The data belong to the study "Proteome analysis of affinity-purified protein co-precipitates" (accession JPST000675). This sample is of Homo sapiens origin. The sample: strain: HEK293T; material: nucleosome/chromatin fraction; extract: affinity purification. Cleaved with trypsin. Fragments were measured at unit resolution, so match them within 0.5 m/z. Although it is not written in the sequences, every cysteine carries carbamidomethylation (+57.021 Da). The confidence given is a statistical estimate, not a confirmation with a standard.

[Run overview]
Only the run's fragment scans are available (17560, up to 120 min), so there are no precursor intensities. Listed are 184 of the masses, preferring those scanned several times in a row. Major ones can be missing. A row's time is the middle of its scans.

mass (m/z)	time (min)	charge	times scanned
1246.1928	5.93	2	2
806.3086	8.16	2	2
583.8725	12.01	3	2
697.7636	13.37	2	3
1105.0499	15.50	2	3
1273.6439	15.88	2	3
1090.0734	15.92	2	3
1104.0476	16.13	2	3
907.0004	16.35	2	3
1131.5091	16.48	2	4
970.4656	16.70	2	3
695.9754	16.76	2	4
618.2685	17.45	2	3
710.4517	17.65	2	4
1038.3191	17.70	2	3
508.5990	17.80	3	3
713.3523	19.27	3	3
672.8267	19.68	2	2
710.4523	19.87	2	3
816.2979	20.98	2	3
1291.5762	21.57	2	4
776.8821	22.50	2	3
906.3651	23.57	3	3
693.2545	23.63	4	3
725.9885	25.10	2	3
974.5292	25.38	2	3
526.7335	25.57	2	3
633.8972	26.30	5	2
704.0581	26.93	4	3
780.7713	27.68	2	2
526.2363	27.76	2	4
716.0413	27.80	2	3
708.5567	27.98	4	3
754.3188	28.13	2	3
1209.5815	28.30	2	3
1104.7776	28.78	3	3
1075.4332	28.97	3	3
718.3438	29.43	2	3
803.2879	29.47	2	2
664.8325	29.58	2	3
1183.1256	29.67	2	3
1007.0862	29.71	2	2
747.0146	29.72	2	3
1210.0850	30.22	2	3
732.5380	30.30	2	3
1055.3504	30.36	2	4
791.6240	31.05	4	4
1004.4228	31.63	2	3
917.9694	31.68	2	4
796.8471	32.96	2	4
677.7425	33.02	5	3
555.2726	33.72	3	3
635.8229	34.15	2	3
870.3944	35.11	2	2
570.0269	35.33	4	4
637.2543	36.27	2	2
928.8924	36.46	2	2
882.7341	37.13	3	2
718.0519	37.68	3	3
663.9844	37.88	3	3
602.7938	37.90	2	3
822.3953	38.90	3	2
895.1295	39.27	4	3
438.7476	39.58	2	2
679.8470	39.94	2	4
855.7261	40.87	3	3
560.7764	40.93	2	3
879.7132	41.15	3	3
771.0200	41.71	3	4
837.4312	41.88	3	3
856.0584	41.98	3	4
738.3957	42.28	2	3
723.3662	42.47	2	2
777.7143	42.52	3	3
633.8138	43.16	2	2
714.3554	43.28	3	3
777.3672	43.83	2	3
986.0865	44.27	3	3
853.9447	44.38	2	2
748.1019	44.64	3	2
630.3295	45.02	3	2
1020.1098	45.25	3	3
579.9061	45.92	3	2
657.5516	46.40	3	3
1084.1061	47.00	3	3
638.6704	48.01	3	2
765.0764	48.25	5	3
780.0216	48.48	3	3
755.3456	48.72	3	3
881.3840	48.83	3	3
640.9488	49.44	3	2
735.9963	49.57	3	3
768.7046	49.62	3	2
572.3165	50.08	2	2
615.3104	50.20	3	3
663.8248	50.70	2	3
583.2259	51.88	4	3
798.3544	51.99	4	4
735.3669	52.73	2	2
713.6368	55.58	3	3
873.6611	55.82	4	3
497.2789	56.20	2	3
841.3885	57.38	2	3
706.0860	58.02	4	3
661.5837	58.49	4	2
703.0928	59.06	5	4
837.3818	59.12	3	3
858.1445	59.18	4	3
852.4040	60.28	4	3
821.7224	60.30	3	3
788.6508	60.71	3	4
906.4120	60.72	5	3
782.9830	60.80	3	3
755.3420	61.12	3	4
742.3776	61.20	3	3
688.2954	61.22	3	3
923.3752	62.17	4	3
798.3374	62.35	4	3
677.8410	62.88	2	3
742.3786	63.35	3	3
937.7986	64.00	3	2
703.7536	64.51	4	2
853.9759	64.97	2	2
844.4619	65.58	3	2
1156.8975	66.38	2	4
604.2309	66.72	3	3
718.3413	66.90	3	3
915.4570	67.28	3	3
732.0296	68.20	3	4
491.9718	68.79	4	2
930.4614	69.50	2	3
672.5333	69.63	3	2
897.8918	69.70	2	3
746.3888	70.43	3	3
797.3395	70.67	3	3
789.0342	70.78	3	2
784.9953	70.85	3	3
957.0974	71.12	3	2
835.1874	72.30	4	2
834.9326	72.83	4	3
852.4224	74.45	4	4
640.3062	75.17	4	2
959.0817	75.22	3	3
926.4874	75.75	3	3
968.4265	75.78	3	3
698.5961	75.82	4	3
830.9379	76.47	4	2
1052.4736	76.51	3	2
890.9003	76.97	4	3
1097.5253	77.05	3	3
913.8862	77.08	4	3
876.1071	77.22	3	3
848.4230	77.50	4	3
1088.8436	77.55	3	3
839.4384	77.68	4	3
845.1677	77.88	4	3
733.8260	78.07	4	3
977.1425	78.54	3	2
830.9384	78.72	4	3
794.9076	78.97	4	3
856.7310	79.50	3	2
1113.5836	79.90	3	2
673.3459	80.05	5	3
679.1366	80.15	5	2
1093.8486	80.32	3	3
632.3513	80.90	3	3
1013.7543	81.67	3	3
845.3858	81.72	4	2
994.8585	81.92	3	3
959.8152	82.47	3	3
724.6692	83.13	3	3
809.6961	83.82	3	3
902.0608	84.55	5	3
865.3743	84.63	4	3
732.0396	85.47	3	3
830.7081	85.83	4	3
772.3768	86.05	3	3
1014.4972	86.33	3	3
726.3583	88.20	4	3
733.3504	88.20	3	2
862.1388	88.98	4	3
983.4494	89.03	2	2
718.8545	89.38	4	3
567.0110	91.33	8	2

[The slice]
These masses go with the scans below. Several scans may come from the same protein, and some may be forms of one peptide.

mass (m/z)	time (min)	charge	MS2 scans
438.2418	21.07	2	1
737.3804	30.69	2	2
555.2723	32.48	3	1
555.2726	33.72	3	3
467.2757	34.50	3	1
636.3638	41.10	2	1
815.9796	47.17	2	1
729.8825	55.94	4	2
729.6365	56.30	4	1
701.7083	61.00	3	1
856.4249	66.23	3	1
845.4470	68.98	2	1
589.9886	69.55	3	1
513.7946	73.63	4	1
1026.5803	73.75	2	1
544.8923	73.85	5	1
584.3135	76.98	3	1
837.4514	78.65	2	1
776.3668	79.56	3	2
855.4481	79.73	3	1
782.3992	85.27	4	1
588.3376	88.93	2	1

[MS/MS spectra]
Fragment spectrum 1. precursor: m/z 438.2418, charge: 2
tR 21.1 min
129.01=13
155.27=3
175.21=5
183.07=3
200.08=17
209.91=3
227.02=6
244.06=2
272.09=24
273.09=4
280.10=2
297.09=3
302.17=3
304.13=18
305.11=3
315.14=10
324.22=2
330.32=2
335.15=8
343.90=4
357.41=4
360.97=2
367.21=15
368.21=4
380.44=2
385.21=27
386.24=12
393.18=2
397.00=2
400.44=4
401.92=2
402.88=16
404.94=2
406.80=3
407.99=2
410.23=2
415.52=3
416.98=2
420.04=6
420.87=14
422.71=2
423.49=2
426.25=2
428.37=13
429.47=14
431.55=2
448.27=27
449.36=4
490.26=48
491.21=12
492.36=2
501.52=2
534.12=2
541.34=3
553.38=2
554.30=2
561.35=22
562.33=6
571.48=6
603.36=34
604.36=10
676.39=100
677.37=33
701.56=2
Proposed peptide: AKDILCR, probability 99%
From: DNA-directed RNA polymerase II subunit RPB1 (POLR2A, P24928)
Peak annotations: 175.21 y1 +R; 335.15 y2 +C; 448.27 y3 +L; 561.35 y4 +I; 676.39 y5 +D; 402.88 y6(2+) +K; 200.08 b2 +AK; 315.14 b3 +D; 428.37 b4 +I; 541.34 b5 +L; 183.07 b2-NH3; 297.09 b3-H2O; 410.23 b4-H2O; 429.47 parent-H2O(2+); 449.36 y3+i; 562.33 y4+i; 677.37 y5+i

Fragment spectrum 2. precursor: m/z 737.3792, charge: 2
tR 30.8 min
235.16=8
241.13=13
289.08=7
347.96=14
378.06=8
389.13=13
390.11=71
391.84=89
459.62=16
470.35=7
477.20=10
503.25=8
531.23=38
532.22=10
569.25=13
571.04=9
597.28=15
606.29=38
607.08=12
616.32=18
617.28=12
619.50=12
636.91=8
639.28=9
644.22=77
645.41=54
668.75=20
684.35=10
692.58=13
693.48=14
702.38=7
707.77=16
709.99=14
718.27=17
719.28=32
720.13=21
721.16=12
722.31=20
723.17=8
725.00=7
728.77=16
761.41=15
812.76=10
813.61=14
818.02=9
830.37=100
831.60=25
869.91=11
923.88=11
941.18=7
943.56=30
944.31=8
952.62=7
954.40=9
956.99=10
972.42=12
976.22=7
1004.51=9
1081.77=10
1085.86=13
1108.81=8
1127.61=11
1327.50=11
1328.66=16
Proposed peptide: VYMHLPQTDNKK, probability 99%
From: DNA-directed RNA polymerase II subunit RPB1 (POLR2A, P24928)
Peak annotations: 389.13 y3 +NKK; 830.37 y7; 943.56 y8 +L; 606.29 y10(2+) +MH; 531.23 b4; 644.22 b5 +L; 1327.50 b11; 952.62 b8-H2O; 235.16 a2; 503.25 a4; 616.32 a5; 532.22 b4+i

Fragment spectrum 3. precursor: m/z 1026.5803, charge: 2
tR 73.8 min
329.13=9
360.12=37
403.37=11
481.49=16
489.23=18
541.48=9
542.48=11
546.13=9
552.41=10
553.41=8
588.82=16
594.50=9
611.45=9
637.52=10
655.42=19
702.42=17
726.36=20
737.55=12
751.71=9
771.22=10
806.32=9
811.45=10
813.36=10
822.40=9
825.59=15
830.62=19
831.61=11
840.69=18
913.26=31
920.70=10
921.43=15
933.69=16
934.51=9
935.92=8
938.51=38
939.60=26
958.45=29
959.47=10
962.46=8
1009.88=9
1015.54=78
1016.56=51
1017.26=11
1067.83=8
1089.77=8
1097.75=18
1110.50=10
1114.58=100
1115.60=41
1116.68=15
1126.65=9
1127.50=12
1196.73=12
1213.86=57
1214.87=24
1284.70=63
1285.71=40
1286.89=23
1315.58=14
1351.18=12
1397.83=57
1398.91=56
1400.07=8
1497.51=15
Proposed peptide: INISQVIAVVGQQNVEGKR, probability 99%
From: DNA-directed RNA polymerase II subunit RPB1 (POLR2A, P24928)
Peak annotations: 360.12 y3 +GKR; 489.23 y4 +E; 702.42 y6 +NV; 830.62 y7 +Q; 958.45 y8 +Q; 1015.54 y9 +G; 1114.58 y10 +V; 1213.86 y11 +V; 1284.70 y12 +A; 1397.83 y13 +I; 913.26 y17(2+); 655.42 b6; 938.51 b9 +IAV; 1196.73 y11-NH3; 637.52 b6-H2O; 822.40 b8-NH3; 920.70 b9-H2O; 811.45 a8; 813.36 y7-NH3 or y15(2+); 831.61 y7+i; 939.60 b9+i; 959.47 y8+i; 1016.56 y9+i; 1115.60 y10+i; 1214.87 y11+i; 1285.71 y12+i; 1398.91 y13+i

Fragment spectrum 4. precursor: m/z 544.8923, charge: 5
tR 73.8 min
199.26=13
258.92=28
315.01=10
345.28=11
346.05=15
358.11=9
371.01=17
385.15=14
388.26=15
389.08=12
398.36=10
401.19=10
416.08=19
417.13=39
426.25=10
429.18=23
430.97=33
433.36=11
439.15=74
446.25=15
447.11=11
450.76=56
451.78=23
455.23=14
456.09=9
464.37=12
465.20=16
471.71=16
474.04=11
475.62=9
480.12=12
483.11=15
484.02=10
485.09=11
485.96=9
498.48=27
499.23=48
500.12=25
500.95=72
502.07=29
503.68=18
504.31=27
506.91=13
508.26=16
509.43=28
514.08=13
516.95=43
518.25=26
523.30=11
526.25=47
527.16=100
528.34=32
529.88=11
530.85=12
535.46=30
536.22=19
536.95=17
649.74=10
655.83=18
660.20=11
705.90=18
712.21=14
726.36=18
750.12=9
Proposed peptide: RTLQEDLVKDVLSNAHIQNELER, probability 95%
From: DNA-directed RNA polymerase II subunit RPB1 (POLR2A, P24928)
Peak annotations: 417.13 y3 +LER; 655.83 y11(2+); 499.23 b4; 705.90 b12(2+); 660.20 y5 or y17(3+)

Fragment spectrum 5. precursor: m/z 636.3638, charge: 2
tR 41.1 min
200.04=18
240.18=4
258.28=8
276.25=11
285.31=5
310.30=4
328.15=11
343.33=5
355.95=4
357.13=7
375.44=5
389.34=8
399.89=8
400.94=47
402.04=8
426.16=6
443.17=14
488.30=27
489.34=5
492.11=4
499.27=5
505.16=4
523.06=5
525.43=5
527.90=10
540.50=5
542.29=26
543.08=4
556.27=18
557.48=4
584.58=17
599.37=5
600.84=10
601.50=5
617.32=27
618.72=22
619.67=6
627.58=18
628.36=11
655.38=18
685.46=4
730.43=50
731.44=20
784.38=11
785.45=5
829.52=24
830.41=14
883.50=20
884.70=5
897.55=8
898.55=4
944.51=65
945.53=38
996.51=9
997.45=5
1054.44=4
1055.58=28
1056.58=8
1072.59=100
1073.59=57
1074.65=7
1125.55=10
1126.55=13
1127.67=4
Proposed peptide: AKQDVIEVIEK, probability 99%
From: DNA-directed RNA polymerase II subunit RPB1 (POLR2A, P24928)
Peak annotations: 276.25 y2 +EK; 389.34 y3 +I; 488.30 y4 +V; 617.32 y5 +E; 730.43 y6 +I; 829.52 y7 +V; 944.51 y8 +D; 1072.59 y9 +Q; 600.84 y10(2+) +K; 200.04 b2 +AK; 328.15 b3 +Q; 443.17 b4 +D; 542.29 b5 +V; 655.38 b6 +I; 784.38 b7 +E; 883.50 b8 +V; 996.51 b9 +I; 1125.55 b10 +E; 599.37 y5-H2O; 1055.58 y9-NH3; 527.90 y9-H2O(2+); 310.30 b3-H2O; 426.16 b4-NH3; 627.58 parent-H2O(2+); 489.34 y4+i; 731.44 y6+i; 785.45 b7+i; 830.41 y7+i; 945.53 y8+i; 997.45 b9+i; 1056.58 y9-NH3+i; 1073.59 y9+i

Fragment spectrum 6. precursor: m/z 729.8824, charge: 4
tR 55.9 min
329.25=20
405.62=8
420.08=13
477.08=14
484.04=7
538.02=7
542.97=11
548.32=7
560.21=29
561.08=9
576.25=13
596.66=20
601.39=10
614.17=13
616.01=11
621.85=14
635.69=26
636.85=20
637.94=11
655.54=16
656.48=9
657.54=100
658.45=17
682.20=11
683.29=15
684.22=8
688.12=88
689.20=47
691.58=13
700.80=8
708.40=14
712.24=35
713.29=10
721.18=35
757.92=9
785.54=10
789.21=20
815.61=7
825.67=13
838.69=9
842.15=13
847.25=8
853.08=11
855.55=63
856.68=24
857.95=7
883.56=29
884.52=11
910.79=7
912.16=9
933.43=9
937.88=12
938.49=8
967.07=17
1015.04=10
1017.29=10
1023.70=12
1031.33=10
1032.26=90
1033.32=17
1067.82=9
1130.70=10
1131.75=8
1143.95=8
Proposed peptide: AKQDVIEVIEKAHN(deam)NELEPTPGNTLR, probability 40%; AKQDVIEVIEKAHNN(deam)ELEPTPGNTLR, probability 25%; AKQ(deam)DVIEVIEKAHNNELEPTPGNTLR, probability 15%
From: DNA-directed RNA polymerase II subunit RPB1 (POLR2A, P24928), if the peptide is right
Peak annotations (best match): 560.21 y5; 657.54 y6 +P; 855.55 y8 +PT; 825.67 y22(3+); 655.54 b6; 883.56 b8 +EV; 789.21 b14(2+); 910.79 b16(2+) +NE; 967.07 b17(2+) +L; 688.12 b18(3+) +E; 1130.70 b20(2+) +PT; 857.95 y23-H2O(3+); 561.08 y5+i; 656.48 b6+i; 658.45 y6+i; 856.68 y8+i; 884.52 b8+i

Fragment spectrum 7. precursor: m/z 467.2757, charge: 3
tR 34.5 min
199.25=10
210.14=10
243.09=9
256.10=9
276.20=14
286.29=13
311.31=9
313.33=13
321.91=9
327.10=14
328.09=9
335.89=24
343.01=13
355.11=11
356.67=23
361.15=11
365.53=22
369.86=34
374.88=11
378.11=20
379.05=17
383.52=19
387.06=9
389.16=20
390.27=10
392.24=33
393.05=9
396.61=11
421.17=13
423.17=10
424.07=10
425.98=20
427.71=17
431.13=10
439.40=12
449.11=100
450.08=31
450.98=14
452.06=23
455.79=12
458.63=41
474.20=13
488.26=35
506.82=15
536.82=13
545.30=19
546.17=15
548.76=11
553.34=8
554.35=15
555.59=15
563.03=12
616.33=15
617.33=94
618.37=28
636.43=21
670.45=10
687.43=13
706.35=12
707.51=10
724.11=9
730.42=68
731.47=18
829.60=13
Against scan 5, this peptide measures about 128.09 Da heavier. The peaks in common include that scan's y2, y3, y4, y5, y6 and y7. Moved by the same mass: scan 5's b5 to 670.45 (b6 here).
Proposed peptide: KAKQDVIEVIEK, probability 99%
From: DNA-directed RNA polymerase II subunit RPB1 (POLR2A, P24928)
Peak annotations: 276.20 y2 +EK; 389.16 y3 +I; 488.26 y4 +V; 617.33 y5 +E; 730.42 y6 +I; 829.60 y7 +V; 536.82 y9(2+) +QD; 636.43 y11(2+) +AK; 286.29 b5(2+); 670.45 b6 +V; 335.89 b6(2+); 392.24 b7(2+) +I; 563.03 b10(2+) +EVI; 618.37 y5+i; 731.47 y6+i

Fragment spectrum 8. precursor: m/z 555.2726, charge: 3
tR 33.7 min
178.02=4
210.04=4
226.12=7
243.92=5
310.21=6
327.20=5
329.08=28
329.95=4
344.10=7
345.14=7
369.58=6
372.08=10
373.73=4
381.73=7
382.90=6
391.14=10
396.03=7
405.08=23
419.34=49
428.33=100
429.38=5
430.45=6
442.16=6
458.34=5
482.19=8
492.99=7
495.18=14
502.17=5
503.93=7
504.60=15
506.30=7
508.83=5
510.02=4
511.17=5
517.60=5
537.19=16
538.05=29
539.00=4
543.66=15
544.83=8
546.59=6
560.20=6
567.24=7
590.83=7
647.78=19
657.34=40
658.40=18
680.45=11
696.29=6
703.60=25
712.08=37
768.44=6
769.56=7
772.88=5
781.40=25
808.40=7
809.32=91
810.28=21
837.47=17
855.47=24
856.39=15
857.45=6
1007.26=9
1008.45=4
Proposed peptide: AHNN(deam)ELEPTPGNTLR, probability 35%; AHN(deam)NELEPTPGNTLR, probability 35%
From: DNA-directed RNA polymerase II subunit RPB1 (POLR2A, P24928), if the peptide is right
Peak annotations (best match): 560.20 y5; 657.34 y6 +P; 329.08 y6(2+); 855.47 y8 +PT; 428.33 y8(2+); 492.99 y9(2+) +E; 567.24 b5; 809.32 b7 +LE; 405.08 b7(2+); 504.60 b9(2+) +PT; 837.47 y8-H2O; 419.34 y8-H2O(2+); 495.18 b9-H2O(2+); 543.66 b10-H2O(2+); 658.40 y6+i; 810.28 b7+i; 856.39 y8+i

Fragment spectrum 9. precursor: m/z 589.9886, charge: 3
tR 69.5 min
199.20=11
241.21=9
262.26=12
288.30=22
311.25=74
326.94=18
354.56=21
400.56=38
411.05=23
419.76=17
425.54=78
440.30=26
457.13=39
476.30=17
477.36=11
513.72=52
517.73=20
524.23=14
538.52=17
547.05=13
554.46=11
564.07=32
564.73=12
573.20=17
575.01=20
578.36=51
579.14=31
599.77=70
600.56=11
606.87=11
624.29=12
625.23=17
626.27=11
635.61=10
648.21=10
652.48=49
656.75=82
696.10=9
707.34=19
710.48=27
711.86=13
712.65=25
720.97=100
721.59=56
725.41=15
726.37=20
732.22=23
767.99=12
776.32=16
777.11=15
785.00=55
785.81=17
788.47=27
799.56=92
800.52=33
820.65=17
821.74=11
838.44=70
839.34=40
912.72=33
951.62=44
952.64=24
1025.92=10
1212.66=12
Proposed peptide: QAQENATLLFNIHLR, probability 99%
From: DNA-directed RNA polymerase II subunit RPB1 (POLR2A, P24928)
Peak annotations: 288.30 y2 +LR; 425.54 y3 +H; 538.52 y4 +I; 652.48 y5 +N; 326.94 y5(2+); 799.56 y6 +F; 912.72 y7 +L; 513.72 y8(2+) +L; 564.07 y9(2+) +T; 599.77 y10(2+) +A; 656.75 y11(2+) +N; 720.97 y12(2+) +E; 785.00 y13(2+) +Q; 820.65 y14(2+) +A; 311.25 b3-NH3; 440.30 b4-NH3; 624.29 b6-H2O; 725.41 b7-H2O; 419.76 b8-H2O(2+); 476.30 b9-H2O(2+); 1212.66 b11-H2O; 606.87 b11-H2O(2+); 788.47 b14-H2O(2+); 457.13 y7(2+) or b4; 800.52 y6+i

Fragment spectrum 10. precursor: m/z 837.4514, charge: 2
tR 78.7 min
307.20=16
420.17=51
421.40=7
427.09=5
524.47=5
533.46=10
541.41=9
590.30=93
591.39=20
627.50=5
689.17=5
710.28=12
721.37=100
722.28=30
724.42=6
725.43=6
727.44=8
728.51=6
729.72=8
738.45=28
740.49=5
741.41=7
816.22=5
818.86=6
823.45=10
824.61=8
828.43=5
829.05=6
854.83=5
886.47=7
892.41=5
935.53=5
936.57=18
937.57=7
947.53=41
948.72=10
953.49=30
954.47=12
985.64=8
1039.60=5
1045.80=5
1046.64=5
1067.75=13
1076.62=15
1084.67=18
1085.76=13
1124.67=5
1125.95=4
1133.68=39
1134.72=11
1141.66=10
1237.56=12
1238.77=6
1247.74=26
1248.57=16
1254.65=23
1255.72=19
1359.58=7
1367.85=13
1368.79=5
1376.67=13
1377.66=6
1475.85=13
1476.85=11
Proposed peptide: VVVENGELIMGILCK, probability 99%
From: DNA-directed RNA polymerase II subunit RPB1 (POLR2A, P24928)
Peak annotations: 307.20 y2 +CK; 420.17 y3 +L; 533.46 y4 +I; 590.30 y5 +G; 721.37 y6 +M; 947.53 y8 +LI; 1076.62 y9 +E; 1133.68 y10 +G; 1247.74 y11 +N; 1376.67 y12 +E; 1475.85 y13 +V; 738.45 y13(2+); 427.09 b4; 541.41 b5 +N; 727.44 b7 +GE; 953.49 b9 +LI; 1084.67 b10 +M; 1141.66 b11 +G; 1254.65 b12 +I; 1367.85 b13 +L; 1359.58 y12-NH3; 524.47 b5-NH3; 710.28 b7-NH3; 823.45 b8-NH3; 935.53 b9-H2O; 936.57 b9-NH3; 1124.67 b11-NH3; 1237.56 b12-NH3; 828.43 parent-H2O(2+); 591.39 y5+i; 722.28 y6+i; 937.57 b9-NH3+i; 948.72 y8+i; 954.47 b9+i; 1085.76 b10+i; 1134.72 y10+i; 1248.57 y11+i; 1255.72 b12+i; 1368.79 b13+i; 1377.66 y12+i; 1476.85 y13+i

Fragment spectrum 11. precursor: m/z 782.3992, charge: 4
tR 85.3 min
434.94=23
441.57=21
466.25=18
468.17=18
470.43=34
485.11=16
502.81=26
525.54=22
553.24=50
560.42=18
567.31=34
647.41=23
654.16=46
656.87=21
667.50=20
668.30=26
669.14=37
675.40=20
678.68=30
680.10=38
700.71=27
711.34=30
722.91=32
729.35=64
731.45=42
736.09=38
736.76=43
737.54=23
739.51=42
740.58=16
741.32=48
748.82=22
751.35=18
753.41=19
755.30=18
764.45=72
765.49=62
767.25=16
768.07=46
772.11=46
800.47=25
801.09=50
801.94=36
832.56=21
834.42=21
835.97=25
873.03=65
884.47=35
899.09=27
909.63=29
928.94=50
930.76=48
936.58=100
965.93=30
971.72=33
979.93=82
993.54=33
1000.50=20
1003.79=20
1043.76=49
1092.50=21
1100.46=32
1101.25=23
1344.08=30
Proposed peptide: TLQEDLVKDVLSN(deam)AHIQNELEREFER, probability 40%; TLQEDLVKDVLSNAHIQNELEREFER at M+1, probability 15%
From: DNA-directed RNA polymerase II subunit RPB1 (POLR2A, P24928), if the peptide is right
Peak annotations (best match): 675.40 y10(2+); 800.47 y12(2+) +HI; 835.97 y13(2+) +A; 993.54 y16(2+) +LSN(deam); 1100.46 y18(2+) +DV; 928.94 y23(3+); 971.72 y24(3+) +Q; 729.35 b13(2+); 764.45 b14(2+) +A; 909.63 b8-H2O

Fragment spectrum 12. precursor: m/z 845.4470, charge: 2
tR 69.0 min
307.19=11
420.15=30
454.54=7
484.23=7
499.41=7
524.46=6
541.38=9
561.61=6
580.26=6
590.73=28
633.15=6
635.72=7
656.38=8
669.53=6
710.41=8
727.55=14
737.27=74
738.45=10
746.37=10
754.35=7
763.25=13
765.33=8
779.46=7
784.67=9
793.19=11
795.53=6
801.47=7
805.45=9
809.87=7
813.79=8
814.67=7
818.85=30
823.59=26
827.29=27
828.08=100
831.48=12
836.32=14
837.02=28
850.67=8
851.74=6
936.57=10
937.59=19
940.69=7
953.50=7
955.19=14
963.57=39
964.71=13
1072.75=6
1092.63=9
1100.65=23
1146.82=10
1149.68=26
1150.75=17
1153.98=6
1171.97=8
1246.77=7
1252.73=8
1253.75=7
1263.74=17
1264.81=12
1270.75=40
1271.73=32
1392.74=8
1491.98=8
Against scan 10, the neutral mass is about 15.99 Da heavier. Shared peaks include that scan's b5, b7, b9, y2 and y3. Moved by the same mass: scan 10's b10 to 1100.65, b12 to 1270.75, y6 to 737.27, y8 to 963.57, y9 to 1092.63.
Proposed peptide: VVVENGELIM(ox)GILCK, probability 99%
From: DNA-directed RNA polymerase II subunit RPB1 (POLR2A, P24928)
Peak annotations: 307.19 y2 +CK; 420.15 y3 +L; 737.27 y6 +M(ox)GI; 850.67 y7 +I; 963.57 y8 +L; 1092.63 y9 +E; 1149.68 y10 +G; 1263.74 y11 +N; 1392.74 y12 +E; 746.37 y13(2+) +V; 541.38 b5; 727.55 b7 +GE; 953.50 b9 +LI; 1100.65 b10 +M(ox); 1270.75 b12 +GI; 1246.77 y11-NH3; 524.46 b5-NH3; 580.26 b6-H2O; 710.41 b7-NH3; 936.57 b9-NH3; 1252.73 b12-H2O; 836.32 parent-H2O(2+); 738.45 y6+i; 964.71 y8+i; 1150.75 y10+i; 1264.81 y11+i; 1271.73 b12+i

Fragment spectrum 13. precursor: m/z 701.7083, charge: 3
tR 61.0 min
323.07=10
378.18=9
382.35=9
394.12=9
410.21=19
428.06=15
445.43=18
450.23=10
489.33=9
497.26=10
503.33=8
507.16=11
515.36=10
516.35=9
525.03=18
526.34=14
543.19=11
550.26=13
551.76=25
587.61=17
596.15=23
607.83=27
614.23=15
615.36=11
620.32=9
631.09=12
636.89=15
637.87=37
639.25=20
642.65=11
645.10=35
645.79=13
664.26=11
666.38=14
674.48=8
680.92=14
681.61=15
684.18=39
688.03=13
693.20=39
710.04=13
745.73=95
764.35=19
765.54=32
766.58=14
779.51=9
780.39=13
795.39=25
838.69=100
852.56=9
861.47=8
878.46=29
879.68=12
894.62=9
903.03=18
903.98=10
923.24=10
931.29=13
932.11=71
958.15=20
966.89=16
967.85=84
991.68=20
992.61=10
Proposed peptide: GLAGESVEFQNLATLKPSNK, probability 99%
From: DNA-directed RNA polymerase II subunit RPB1 (POLR2A, P24928)
Peak annotations: 445.43 y4; 680.92 y12(2+); 745.73 y13(2+) +E; 838.69 y15(2+) +SV; 903.03 y16(2+) +E; 645.10 y18(3+) +AG; 515.36 b6; 614.23 b7 +V; 878.46 b17(2+); 410.21 b5-H2O

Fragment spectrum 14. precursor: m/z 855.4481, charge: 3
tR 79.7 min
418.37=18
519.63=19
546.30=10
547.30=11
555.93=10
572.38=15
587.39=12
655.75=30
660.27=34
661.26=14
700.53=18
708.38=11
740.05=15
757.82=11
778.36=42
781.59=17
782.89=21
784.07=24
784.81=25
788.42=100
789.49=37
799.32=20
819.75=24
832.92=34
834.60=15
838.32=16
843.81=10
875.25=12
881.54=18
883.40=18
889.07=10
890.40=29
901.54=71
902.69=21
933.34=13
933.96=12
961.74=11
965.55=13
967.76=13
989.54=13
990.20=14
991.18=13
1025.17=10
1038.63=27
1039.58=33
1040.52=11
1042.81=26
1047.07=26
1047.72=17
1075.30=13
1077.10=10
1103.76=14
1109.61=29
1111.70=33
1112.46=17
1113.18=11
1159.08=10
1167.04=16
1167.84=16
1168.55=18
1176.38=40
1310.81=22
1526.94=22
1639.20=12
Proposed peptide: TLQEDLVKDVLSNAHIQNELER, probability 99%
From: DNA-directed RNA polymerase II subunit RPB1 (POLR2A, P24928)
Peak annotations: 546.30 y4; 660.27 y5 +N; 788.42 y6 +Q; 901.54 y7 +I; 1038.63 y8 +H; 1109.61 y9 +A; 1310.81 y11 +SN; 655.75 y11(2+); 819.75 y14(2+) +DVL; 933.34 y16(2+) +VK; 989.54 y17(2+) +L; 1047.07 y18(2+) +D; 1111.70 y19(2+) +E; 587.39 b5; 700.53 b6 +L; 799.32 b7 +V; 1526.94 b14; 832.92 b15(2+) +H; 889.07 b16(2+) +I; 778.36 y20-H2O(3+); 883.40 y15(2+) or y7-H2O; 661.26 y5+i; 789.49 y6+i; 902.69 y7+i

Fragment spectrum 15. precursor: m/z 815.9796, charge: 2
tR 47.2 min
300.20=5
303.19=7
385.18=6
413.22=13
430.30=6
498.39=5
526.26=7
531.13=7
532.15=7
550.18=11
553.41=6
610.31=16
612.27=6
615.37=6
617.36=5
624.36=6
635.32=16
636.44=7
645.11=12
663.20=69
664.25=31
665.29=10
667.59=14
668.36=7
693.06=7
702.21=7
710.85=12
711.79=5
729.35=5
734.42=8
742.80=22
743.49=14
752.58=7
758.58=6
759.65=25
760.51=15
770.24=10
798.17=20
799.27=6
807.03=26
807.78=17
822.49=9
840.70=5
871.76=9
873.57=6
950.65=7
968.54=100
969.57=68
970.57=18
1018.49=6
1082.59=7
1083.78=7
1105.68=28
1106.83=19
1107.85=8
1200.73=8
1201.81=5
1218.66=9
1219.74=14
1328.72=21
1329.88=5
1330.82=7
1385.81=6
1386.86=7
Proposed peptide: LPSDLHPIKVVEGVK, probability 99%
From: DNA-directed RNA polymerase II subunit RPB1 (POLR2A, P24928)
Peak annotations: 303.19 y3 +GVK; 758.58 y7; 968.54 y9 +PI; 1105.68 y10 +H; 553.41 y10(2+); 1218.66 y11 +L; 667.59 y12(2+) +D; 710.85 y13(2+) +S; 759.65 y14(2+) +P; 413.22 b4; 526.26 b5 +L; 663.20 b6 +H; 873.57 b8 +PI; 1328.72 b12; 1385.81 b13 +G; 612.27 y6-H2O; 950.65 y9-H2O; 1200.73 y11-H2O; 1082.59 b10-H2O; 385.18 a4; 498.39 a5; 635.32 a6; 807.03 parent-H2O(2+); 664.25 b6+i; 969.57 y9+i; 1106.83 y10+i; 1329.88 b12+i

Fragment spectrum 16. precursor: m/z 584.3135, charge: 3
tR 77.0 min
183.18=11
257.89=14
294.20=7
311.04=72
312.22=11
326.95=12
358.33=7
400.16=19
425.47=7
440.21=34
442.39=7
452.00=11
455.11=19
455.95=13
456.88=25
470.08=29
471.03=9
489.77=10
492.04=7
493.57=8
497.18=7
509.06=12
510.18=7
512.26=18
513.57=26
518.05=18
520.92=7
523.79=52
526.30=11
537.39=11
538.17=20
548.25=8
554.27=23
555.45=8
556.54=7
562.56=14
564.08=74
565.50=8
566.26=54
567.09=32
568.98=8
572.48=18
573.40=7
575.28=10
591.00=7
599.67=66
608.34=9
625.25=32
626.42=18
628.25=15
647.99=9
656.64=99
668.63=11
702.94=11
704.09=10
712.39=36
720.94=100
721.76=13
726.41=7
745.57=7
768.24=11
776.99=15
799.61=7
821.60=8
Relative to scan 9, this peptide measures about 17.03 Da lighter. Shared peaks include that scan's y4, y5(2+), y6, y8(2+), y9(2+), y10(2+), y11(2+) and y12(2+).
Proposed peptide: (pyro)-QAQENATLLFNIHLR, probability 99%
From: DNA-directed RNA polymerase II subunit RPB1 (POLR2A, P24928)
Peak annotations: 538.17 y4; 326.95 y5(2+) +N; 799.61 y6 +F; 456.88 y7(2+) +L; 513.57 y8(2+) +L; 564.08 y9(2+) +T; 599.67 y10(2+) +A; 656.64 y11(2+) +N; 720.94 y12(2+) +E; 523.79 y13(3+) +Q; 183.18 b2 +(pyro)-QA; 311.04 b3 +Q; 440.21 b4 +E; 554.27 b5 +N; 625.25 b6 +A; 726.41 b7 +T; 294.20 b3-NH3; 400.16 y10(3+) or y6(2+); 555.45 b5+i

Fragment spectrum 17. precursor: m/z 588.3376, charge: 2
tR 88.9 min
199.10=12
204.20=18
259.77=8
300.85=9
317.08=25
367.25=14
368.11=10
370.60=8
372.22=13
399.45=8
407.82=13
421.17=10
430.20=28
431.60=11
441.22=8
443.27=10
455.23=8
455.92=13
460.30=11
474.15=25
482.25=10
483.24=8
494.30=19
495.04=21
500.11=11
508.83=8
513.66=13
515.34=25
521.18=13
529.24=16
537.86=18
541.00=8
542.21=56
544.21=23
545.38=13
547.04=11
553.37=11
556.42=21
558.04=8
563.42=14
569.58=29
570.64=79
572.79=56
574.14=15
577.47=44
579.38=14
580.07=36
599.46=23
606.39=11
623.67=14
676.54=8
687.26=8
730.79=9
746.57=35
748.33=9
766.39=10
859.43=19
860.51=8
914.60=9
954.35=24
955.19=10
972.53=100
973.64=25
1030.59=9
Proposed peptide: TPSLTVFLLGQ, probability 99%
From: DNA-directed RNA polymerase II subunit RPB1 (POLR2A, P24928)
Peak annotations: 204.20 y2 +GQ; 317.08 y3 +L; 430.20 y4 +L; 577.47 y5 +F; 676.54 y6 +V; 199.10 b2 +TP; 500.11 b5 +SLT; 599.46 b6 +V; 746.57 b7 +F; 859.43 b8 +L; 972.53 b9 +L; 482.25 b5-H2O; 579.38 parent-H2O(2+); 860.51 b8+i; 973.64 b9+i

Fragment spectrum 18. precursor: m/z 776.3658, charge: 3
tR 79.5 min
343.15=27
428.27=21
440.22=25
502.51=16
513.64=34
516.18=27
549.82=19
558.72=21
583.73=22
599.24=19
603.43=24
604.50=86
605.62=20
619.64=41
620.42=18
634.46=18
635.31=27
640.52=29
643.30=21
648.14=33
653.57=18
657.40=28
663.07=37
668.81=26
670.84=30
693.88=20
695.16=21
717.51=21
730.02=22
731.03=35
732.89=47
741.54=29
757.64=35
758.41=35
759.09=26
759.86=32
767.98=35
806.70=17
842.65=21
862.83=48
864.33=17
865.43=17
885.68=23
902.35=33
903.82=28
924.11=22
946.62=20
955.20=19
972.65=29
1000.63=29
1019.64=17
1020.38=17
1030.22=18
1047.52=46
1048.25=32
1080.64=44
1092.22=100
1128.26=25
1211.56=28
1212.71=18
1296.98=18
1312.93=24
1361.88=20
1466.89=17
Proposed peptide: CIESNM(ox)LTDMTLQGIEQISK, probability 85%
From: DNA-directed RNA polymerase II subunit RPB1 (POLR2A, P24928)
Peak annotations: 604.50 y5; 717.51 y6 +I; 902.35 y8 +QG; 864.33 b7; 1080.64 b9 +TD; 1211.56 b10 +M; 1047.52 b18(2+); 885.68 y8-NH3; 648.14 b11-H2O(2+); 862.83 y15(2+) or b15(2+); 605.62 y5+i; 1212.71 b10+i

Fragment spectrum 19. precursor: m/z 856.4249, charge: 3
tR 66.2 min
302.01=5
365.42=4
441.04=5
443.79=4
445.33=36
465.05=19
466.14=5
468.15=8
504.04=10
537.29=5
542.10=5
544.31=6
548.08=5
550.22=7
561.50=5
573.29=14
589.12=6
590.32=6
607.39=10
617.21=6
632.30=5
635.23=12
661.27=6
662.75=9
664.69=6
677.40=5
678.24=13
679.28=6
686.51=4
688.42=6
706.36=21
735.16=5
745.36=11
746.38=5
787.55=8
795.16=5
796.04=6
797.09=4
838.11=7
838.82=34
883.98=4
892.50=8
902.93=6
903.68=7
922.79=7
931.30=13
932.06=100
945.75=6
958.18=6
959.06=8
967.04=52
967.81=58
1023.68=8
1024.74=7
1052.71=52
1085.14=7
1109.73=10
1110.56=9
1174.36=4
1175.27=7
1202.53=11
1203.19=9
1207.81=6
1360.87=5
Compared with scan 13, the neutral mass is about 464.15 Da heavier. Recurring here: scan 13's y4, y15(2+) and y16(2+).
Proposed peptide: YGEDGLAGESVEFQNLATLKPSNK, probability 99%
From: DNA-directed RNA polymerase II subunit RPB1 (POLR2A, P24928)
Peak annotations: 445.33 y4; 573.29 y5 +K; 686.51 y6 +L; 787.55 y7 +T; 1360.87 y12; 795.16 y14(2+) +VE; 838.82 y15(2+) +S; 902.93 y16(2+) +E; 931.30 y17(2+) +G; 967.04 y18(2+) +A; 1023.68 y19(2+) +L; 1109.73 y21(2+) +DG; 1174.36 y22(2+) +E; 465.05 b4; 635.23 b6 +GL; 706.36 b7 +A; 892.50 b9 +GE; 504.04 b5-H2O; 617.21 b6-H2O; 688.42 b7-H2O; 607.39 y11(2+) or a6; 678.24 b13(2+) or a7; 745.36 b8-H2O or y13(2+); 466.14 b4+i

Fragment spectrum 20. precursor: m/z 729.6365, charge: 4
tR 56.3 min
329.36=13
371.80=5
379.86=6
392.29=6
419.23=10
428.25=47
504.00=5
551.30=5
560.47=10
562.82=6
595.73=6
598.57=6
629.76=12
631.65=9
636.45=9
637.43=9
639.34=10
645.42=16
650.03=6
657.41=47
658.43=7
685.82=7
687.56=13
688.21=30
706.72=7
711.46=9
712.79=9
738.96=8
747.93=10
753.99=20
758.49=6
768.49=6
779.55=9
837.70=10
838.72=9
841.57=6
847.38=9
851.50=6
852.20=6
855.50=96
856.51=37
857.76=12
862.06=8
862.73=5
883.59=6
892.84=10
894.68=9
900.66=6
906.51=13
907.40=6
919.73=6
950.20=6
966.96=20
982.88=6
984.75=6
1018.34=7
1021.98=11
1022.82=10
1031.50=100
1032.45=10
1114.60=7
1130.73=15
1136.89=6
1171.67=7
Proposed peptide: AKQDVIEVIEKAHNNELEPTPGNTLR, probability 90%
From: DNA-directed RNA polymerase II subunit RPB1 (POLR2A, P24928)
Peak annotations: 560.47 y5; 657.41 y6 +P; 329.36 y6(2+); 758.49 y7 +T; 379.86 y7(2+); 855.50 y8 +P; 428.25 y8(2+); 711.46 y19(3+); 906.51 y24(3+); 883.59 b8; 966.96 b17(2+); 1031.50 b18(2+) +E; 753.99 b20(3+) +PT; 639.34 y6-H2O; 637.43 b6-H2O; 779.55 b14-H2O(2+); 658.43 y6+i; 856.51 y8+i

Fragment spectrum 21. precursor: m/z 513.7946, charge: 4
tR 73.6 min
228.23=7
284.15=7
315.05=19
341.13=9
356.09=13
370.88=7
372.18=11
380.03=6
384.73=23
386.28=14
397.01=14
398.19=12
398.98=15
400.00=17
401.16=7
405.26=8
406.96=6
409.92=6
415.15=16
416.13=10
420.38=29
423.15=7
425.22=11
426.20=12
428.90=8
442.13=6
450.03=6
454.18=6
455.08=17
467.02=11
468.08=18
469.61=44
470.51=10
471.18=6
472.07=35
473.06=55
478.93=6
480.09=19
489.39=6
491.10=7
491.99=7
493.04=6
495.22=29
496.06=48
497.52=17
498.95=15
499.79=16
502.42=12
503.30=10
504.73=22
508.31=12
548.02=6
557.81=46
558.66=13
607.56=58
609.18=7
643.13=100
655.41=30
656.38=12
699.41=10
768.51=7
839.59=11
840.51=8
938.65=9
The same neutral mass as scan 3, in a different charge state and at about the same time. The peaks in common include that scan's b6, b9 and y4.
Proposed peptide: INISQVIAVVGQQNVEGKR, probability 99%
From: DNA-directed RNA polymerase II subunit RPB1 (POLR2A, P24928)
Peak annotations: 489.39 y4; 508.31 y9(2+); 557.81 y10(2+) +V; 607.56 y11(2+) +V; 643.13 y12(2+) +A; 699.41 y13(2+) +I; 609.18 y17(3+); 228.23 b2 +IN; 341.13 b3 +I; 655.41 b6 +SQV; 768.51 b7 +I; 839.59 b8 +A; 938.65 b9 +V; 469.61 b9(2+); 548.02 b11(2+) +VG; 471.18 y4-H2O; 656.38 b6+i; 840.51 b8+i

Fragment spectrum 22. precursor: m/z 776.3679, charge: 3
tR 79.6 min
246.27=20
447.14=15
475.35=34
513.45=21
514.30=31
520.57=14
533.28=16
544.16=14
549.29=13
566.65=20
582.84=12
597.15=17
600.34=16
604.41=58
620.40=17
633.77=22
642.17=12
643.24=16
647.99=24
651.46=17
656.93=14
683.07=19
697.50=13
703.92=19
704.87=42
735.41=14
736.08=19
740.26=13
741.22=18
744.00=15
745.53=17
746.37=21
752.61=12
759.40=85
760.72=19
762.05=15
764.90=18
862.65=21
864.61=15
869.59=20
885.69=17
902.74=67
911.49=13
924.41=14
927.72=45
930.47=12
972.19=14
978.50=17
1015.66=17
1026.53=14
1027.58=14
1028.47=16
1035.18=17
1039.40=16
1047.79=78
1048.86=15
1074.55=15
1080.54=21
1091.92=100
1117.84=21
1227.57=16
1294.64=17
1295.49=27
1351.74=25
Same precursor as scan 18 and at about the same time. The peaks in common include that scan's b9, b18(2+), y5 and y8.
Proposed peptide: CIESNM(ox)LTDMTLQGIEQISK, probability 55%; CIESNMLTDM(ox)TLQGIEQISK, probability 30%
From: DNA-directed RNA polymerase II subunit RPB1 (POLR2A, P24928)
Peak annotations (best match): 475.35 y4; 604.41 y5 +E; 902.74 y8 +QGI; 1015.66 y9 +L; 1027.58 y18(2+); 1080.54 b9; 656.93 b11(2+) +MT; 1047.79 b18(2+); 1294.64 b11-H2O; 647.99 b11-H2O(2+); 862.65 y15(2+) or b15(2+)

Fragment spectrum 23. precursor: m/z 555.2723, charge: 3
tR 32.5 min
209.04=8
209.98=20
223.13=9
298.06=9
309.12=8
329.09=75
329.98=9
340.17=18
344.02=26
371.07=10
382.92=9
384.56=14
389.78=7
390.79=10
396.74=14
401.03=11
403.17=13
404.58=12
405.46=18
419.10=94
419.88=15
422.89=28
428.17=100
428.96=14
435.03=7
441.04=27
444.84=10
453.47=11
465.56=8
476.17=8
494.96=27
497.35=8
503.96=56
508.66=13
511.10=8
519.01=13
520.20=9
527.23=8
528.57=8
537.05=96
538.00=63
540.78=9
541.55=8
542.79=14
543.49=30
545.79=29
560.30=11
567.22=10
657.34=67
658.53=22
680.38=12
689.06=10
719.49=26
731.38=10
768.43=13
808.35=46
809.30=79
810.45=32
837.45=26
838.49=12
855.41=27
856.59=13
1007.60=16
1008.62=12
Proposed peptide: AHNN(deam)ELEPTPGNTLR, probability 50%; AHN(deam)NELEPTPGNTLR, probability 45%
From: DNA-directed RNA polymerase II subunit RPB1 (POLR2A, P24928)
Peak annotations (best match): 560.30 y5; 657.34 y6 +P; 329.09 y6(2+); 855.41 y8 +PT; 428.17 y8(2+); 209.04 b2 +AH; 567.22 b5 +NN(deam)E; 809.30 b7 +LE; 405.46 b7(2+); 1007.60 b9 +PT; 503.96 b9(2+); 689.06 b13(2+); 444.84 b8-H2O(2+); 658.53 y6+i; 810.45 b7+i; 856.59 y8+i; 1008.62 b9+i

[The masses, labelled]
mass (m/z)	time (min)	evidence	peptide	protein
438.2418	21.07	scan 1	AKDILCR	POLR2A
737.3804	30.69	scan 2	VYMHLPQTDNKK	POLR2A
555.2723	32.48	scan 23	AHNN(deam)ELEPTPGNTLR (site uncertain)	POLR2A
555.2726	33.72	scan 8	AHNN(deam)ELEPTPGNTLR (only a guess)	POLR2A, if the peptide is right
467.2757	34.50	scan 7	KAKQDVIEVIEK	POLR2A
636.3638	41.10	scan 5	AKQDVIEVIEK	POLR2A
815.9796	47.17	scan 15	LPSDLHPIKVVEGVK	POLR2A
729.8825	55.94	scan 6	AKQDVIEVIEKAHN(deam)NELEPTPGNTLR (only a guess)	POLR2A, if the peptide is right
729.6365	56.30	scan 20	AKQDVIEVIEKAHNNELEPTPGNTLR	POLR2A
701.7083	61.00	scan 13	GLAGESVEFQNLATLKPSNK	POLR2A
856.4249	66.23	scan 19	YGEDGLAGESVEFQNLATLKPSNK	POLR2A
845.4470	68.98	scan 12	VVVENGELIM(ox)GILCK	POLR2A
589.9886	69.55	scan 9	QAQENATLLFNIHLR	POLR2A
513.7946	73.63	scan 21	INISQVIAVVGQQNVEGKR	POLR2A
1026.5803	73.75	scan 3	INISQVIAVVGQQNVEGKR	POLR2A
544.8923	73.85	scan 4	RTLQEDLVKDVLSNAHIQNELER	POLR2A
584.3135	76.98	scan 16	(pyro)-QAQENATLLFNIHLR	POLR2A
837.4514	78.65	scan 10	VVVENGELIMGILCK	POLR2A
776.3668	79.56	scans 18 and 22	CIESNM(ox)LTDMTLQGIEQISK	POLR2A
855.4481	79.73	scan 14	TLQEDLVKDVLSNAHIQNELER	POLR2A
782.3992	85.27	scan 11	TLQEDLVKDVLSN(deam)AHIQNELEREFER (only a guess)	POLR2A, if the peptide is right
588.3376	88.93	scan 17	TPSLTVFLLGQ	POLR2A

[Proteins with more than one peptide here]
- Scans 1, 2, 3, 4, 5, 7, 9, 10, 12, 13, 14, 15, 16, 17, 18, 19, 20, 21, 22 and 23: 16 peptides of DNA-directed RNA polymerase II subunit RPB1 (POLR2A, P24928). These scans cover residues 628-642, 708-734, 779-797, 891-914, 932-954, 1000-1014, 1032-1046, 1136-1146, 1154-1160 and 1287-1318 of its 1970 residues. Scans 6, 8 and 11 may belong here too.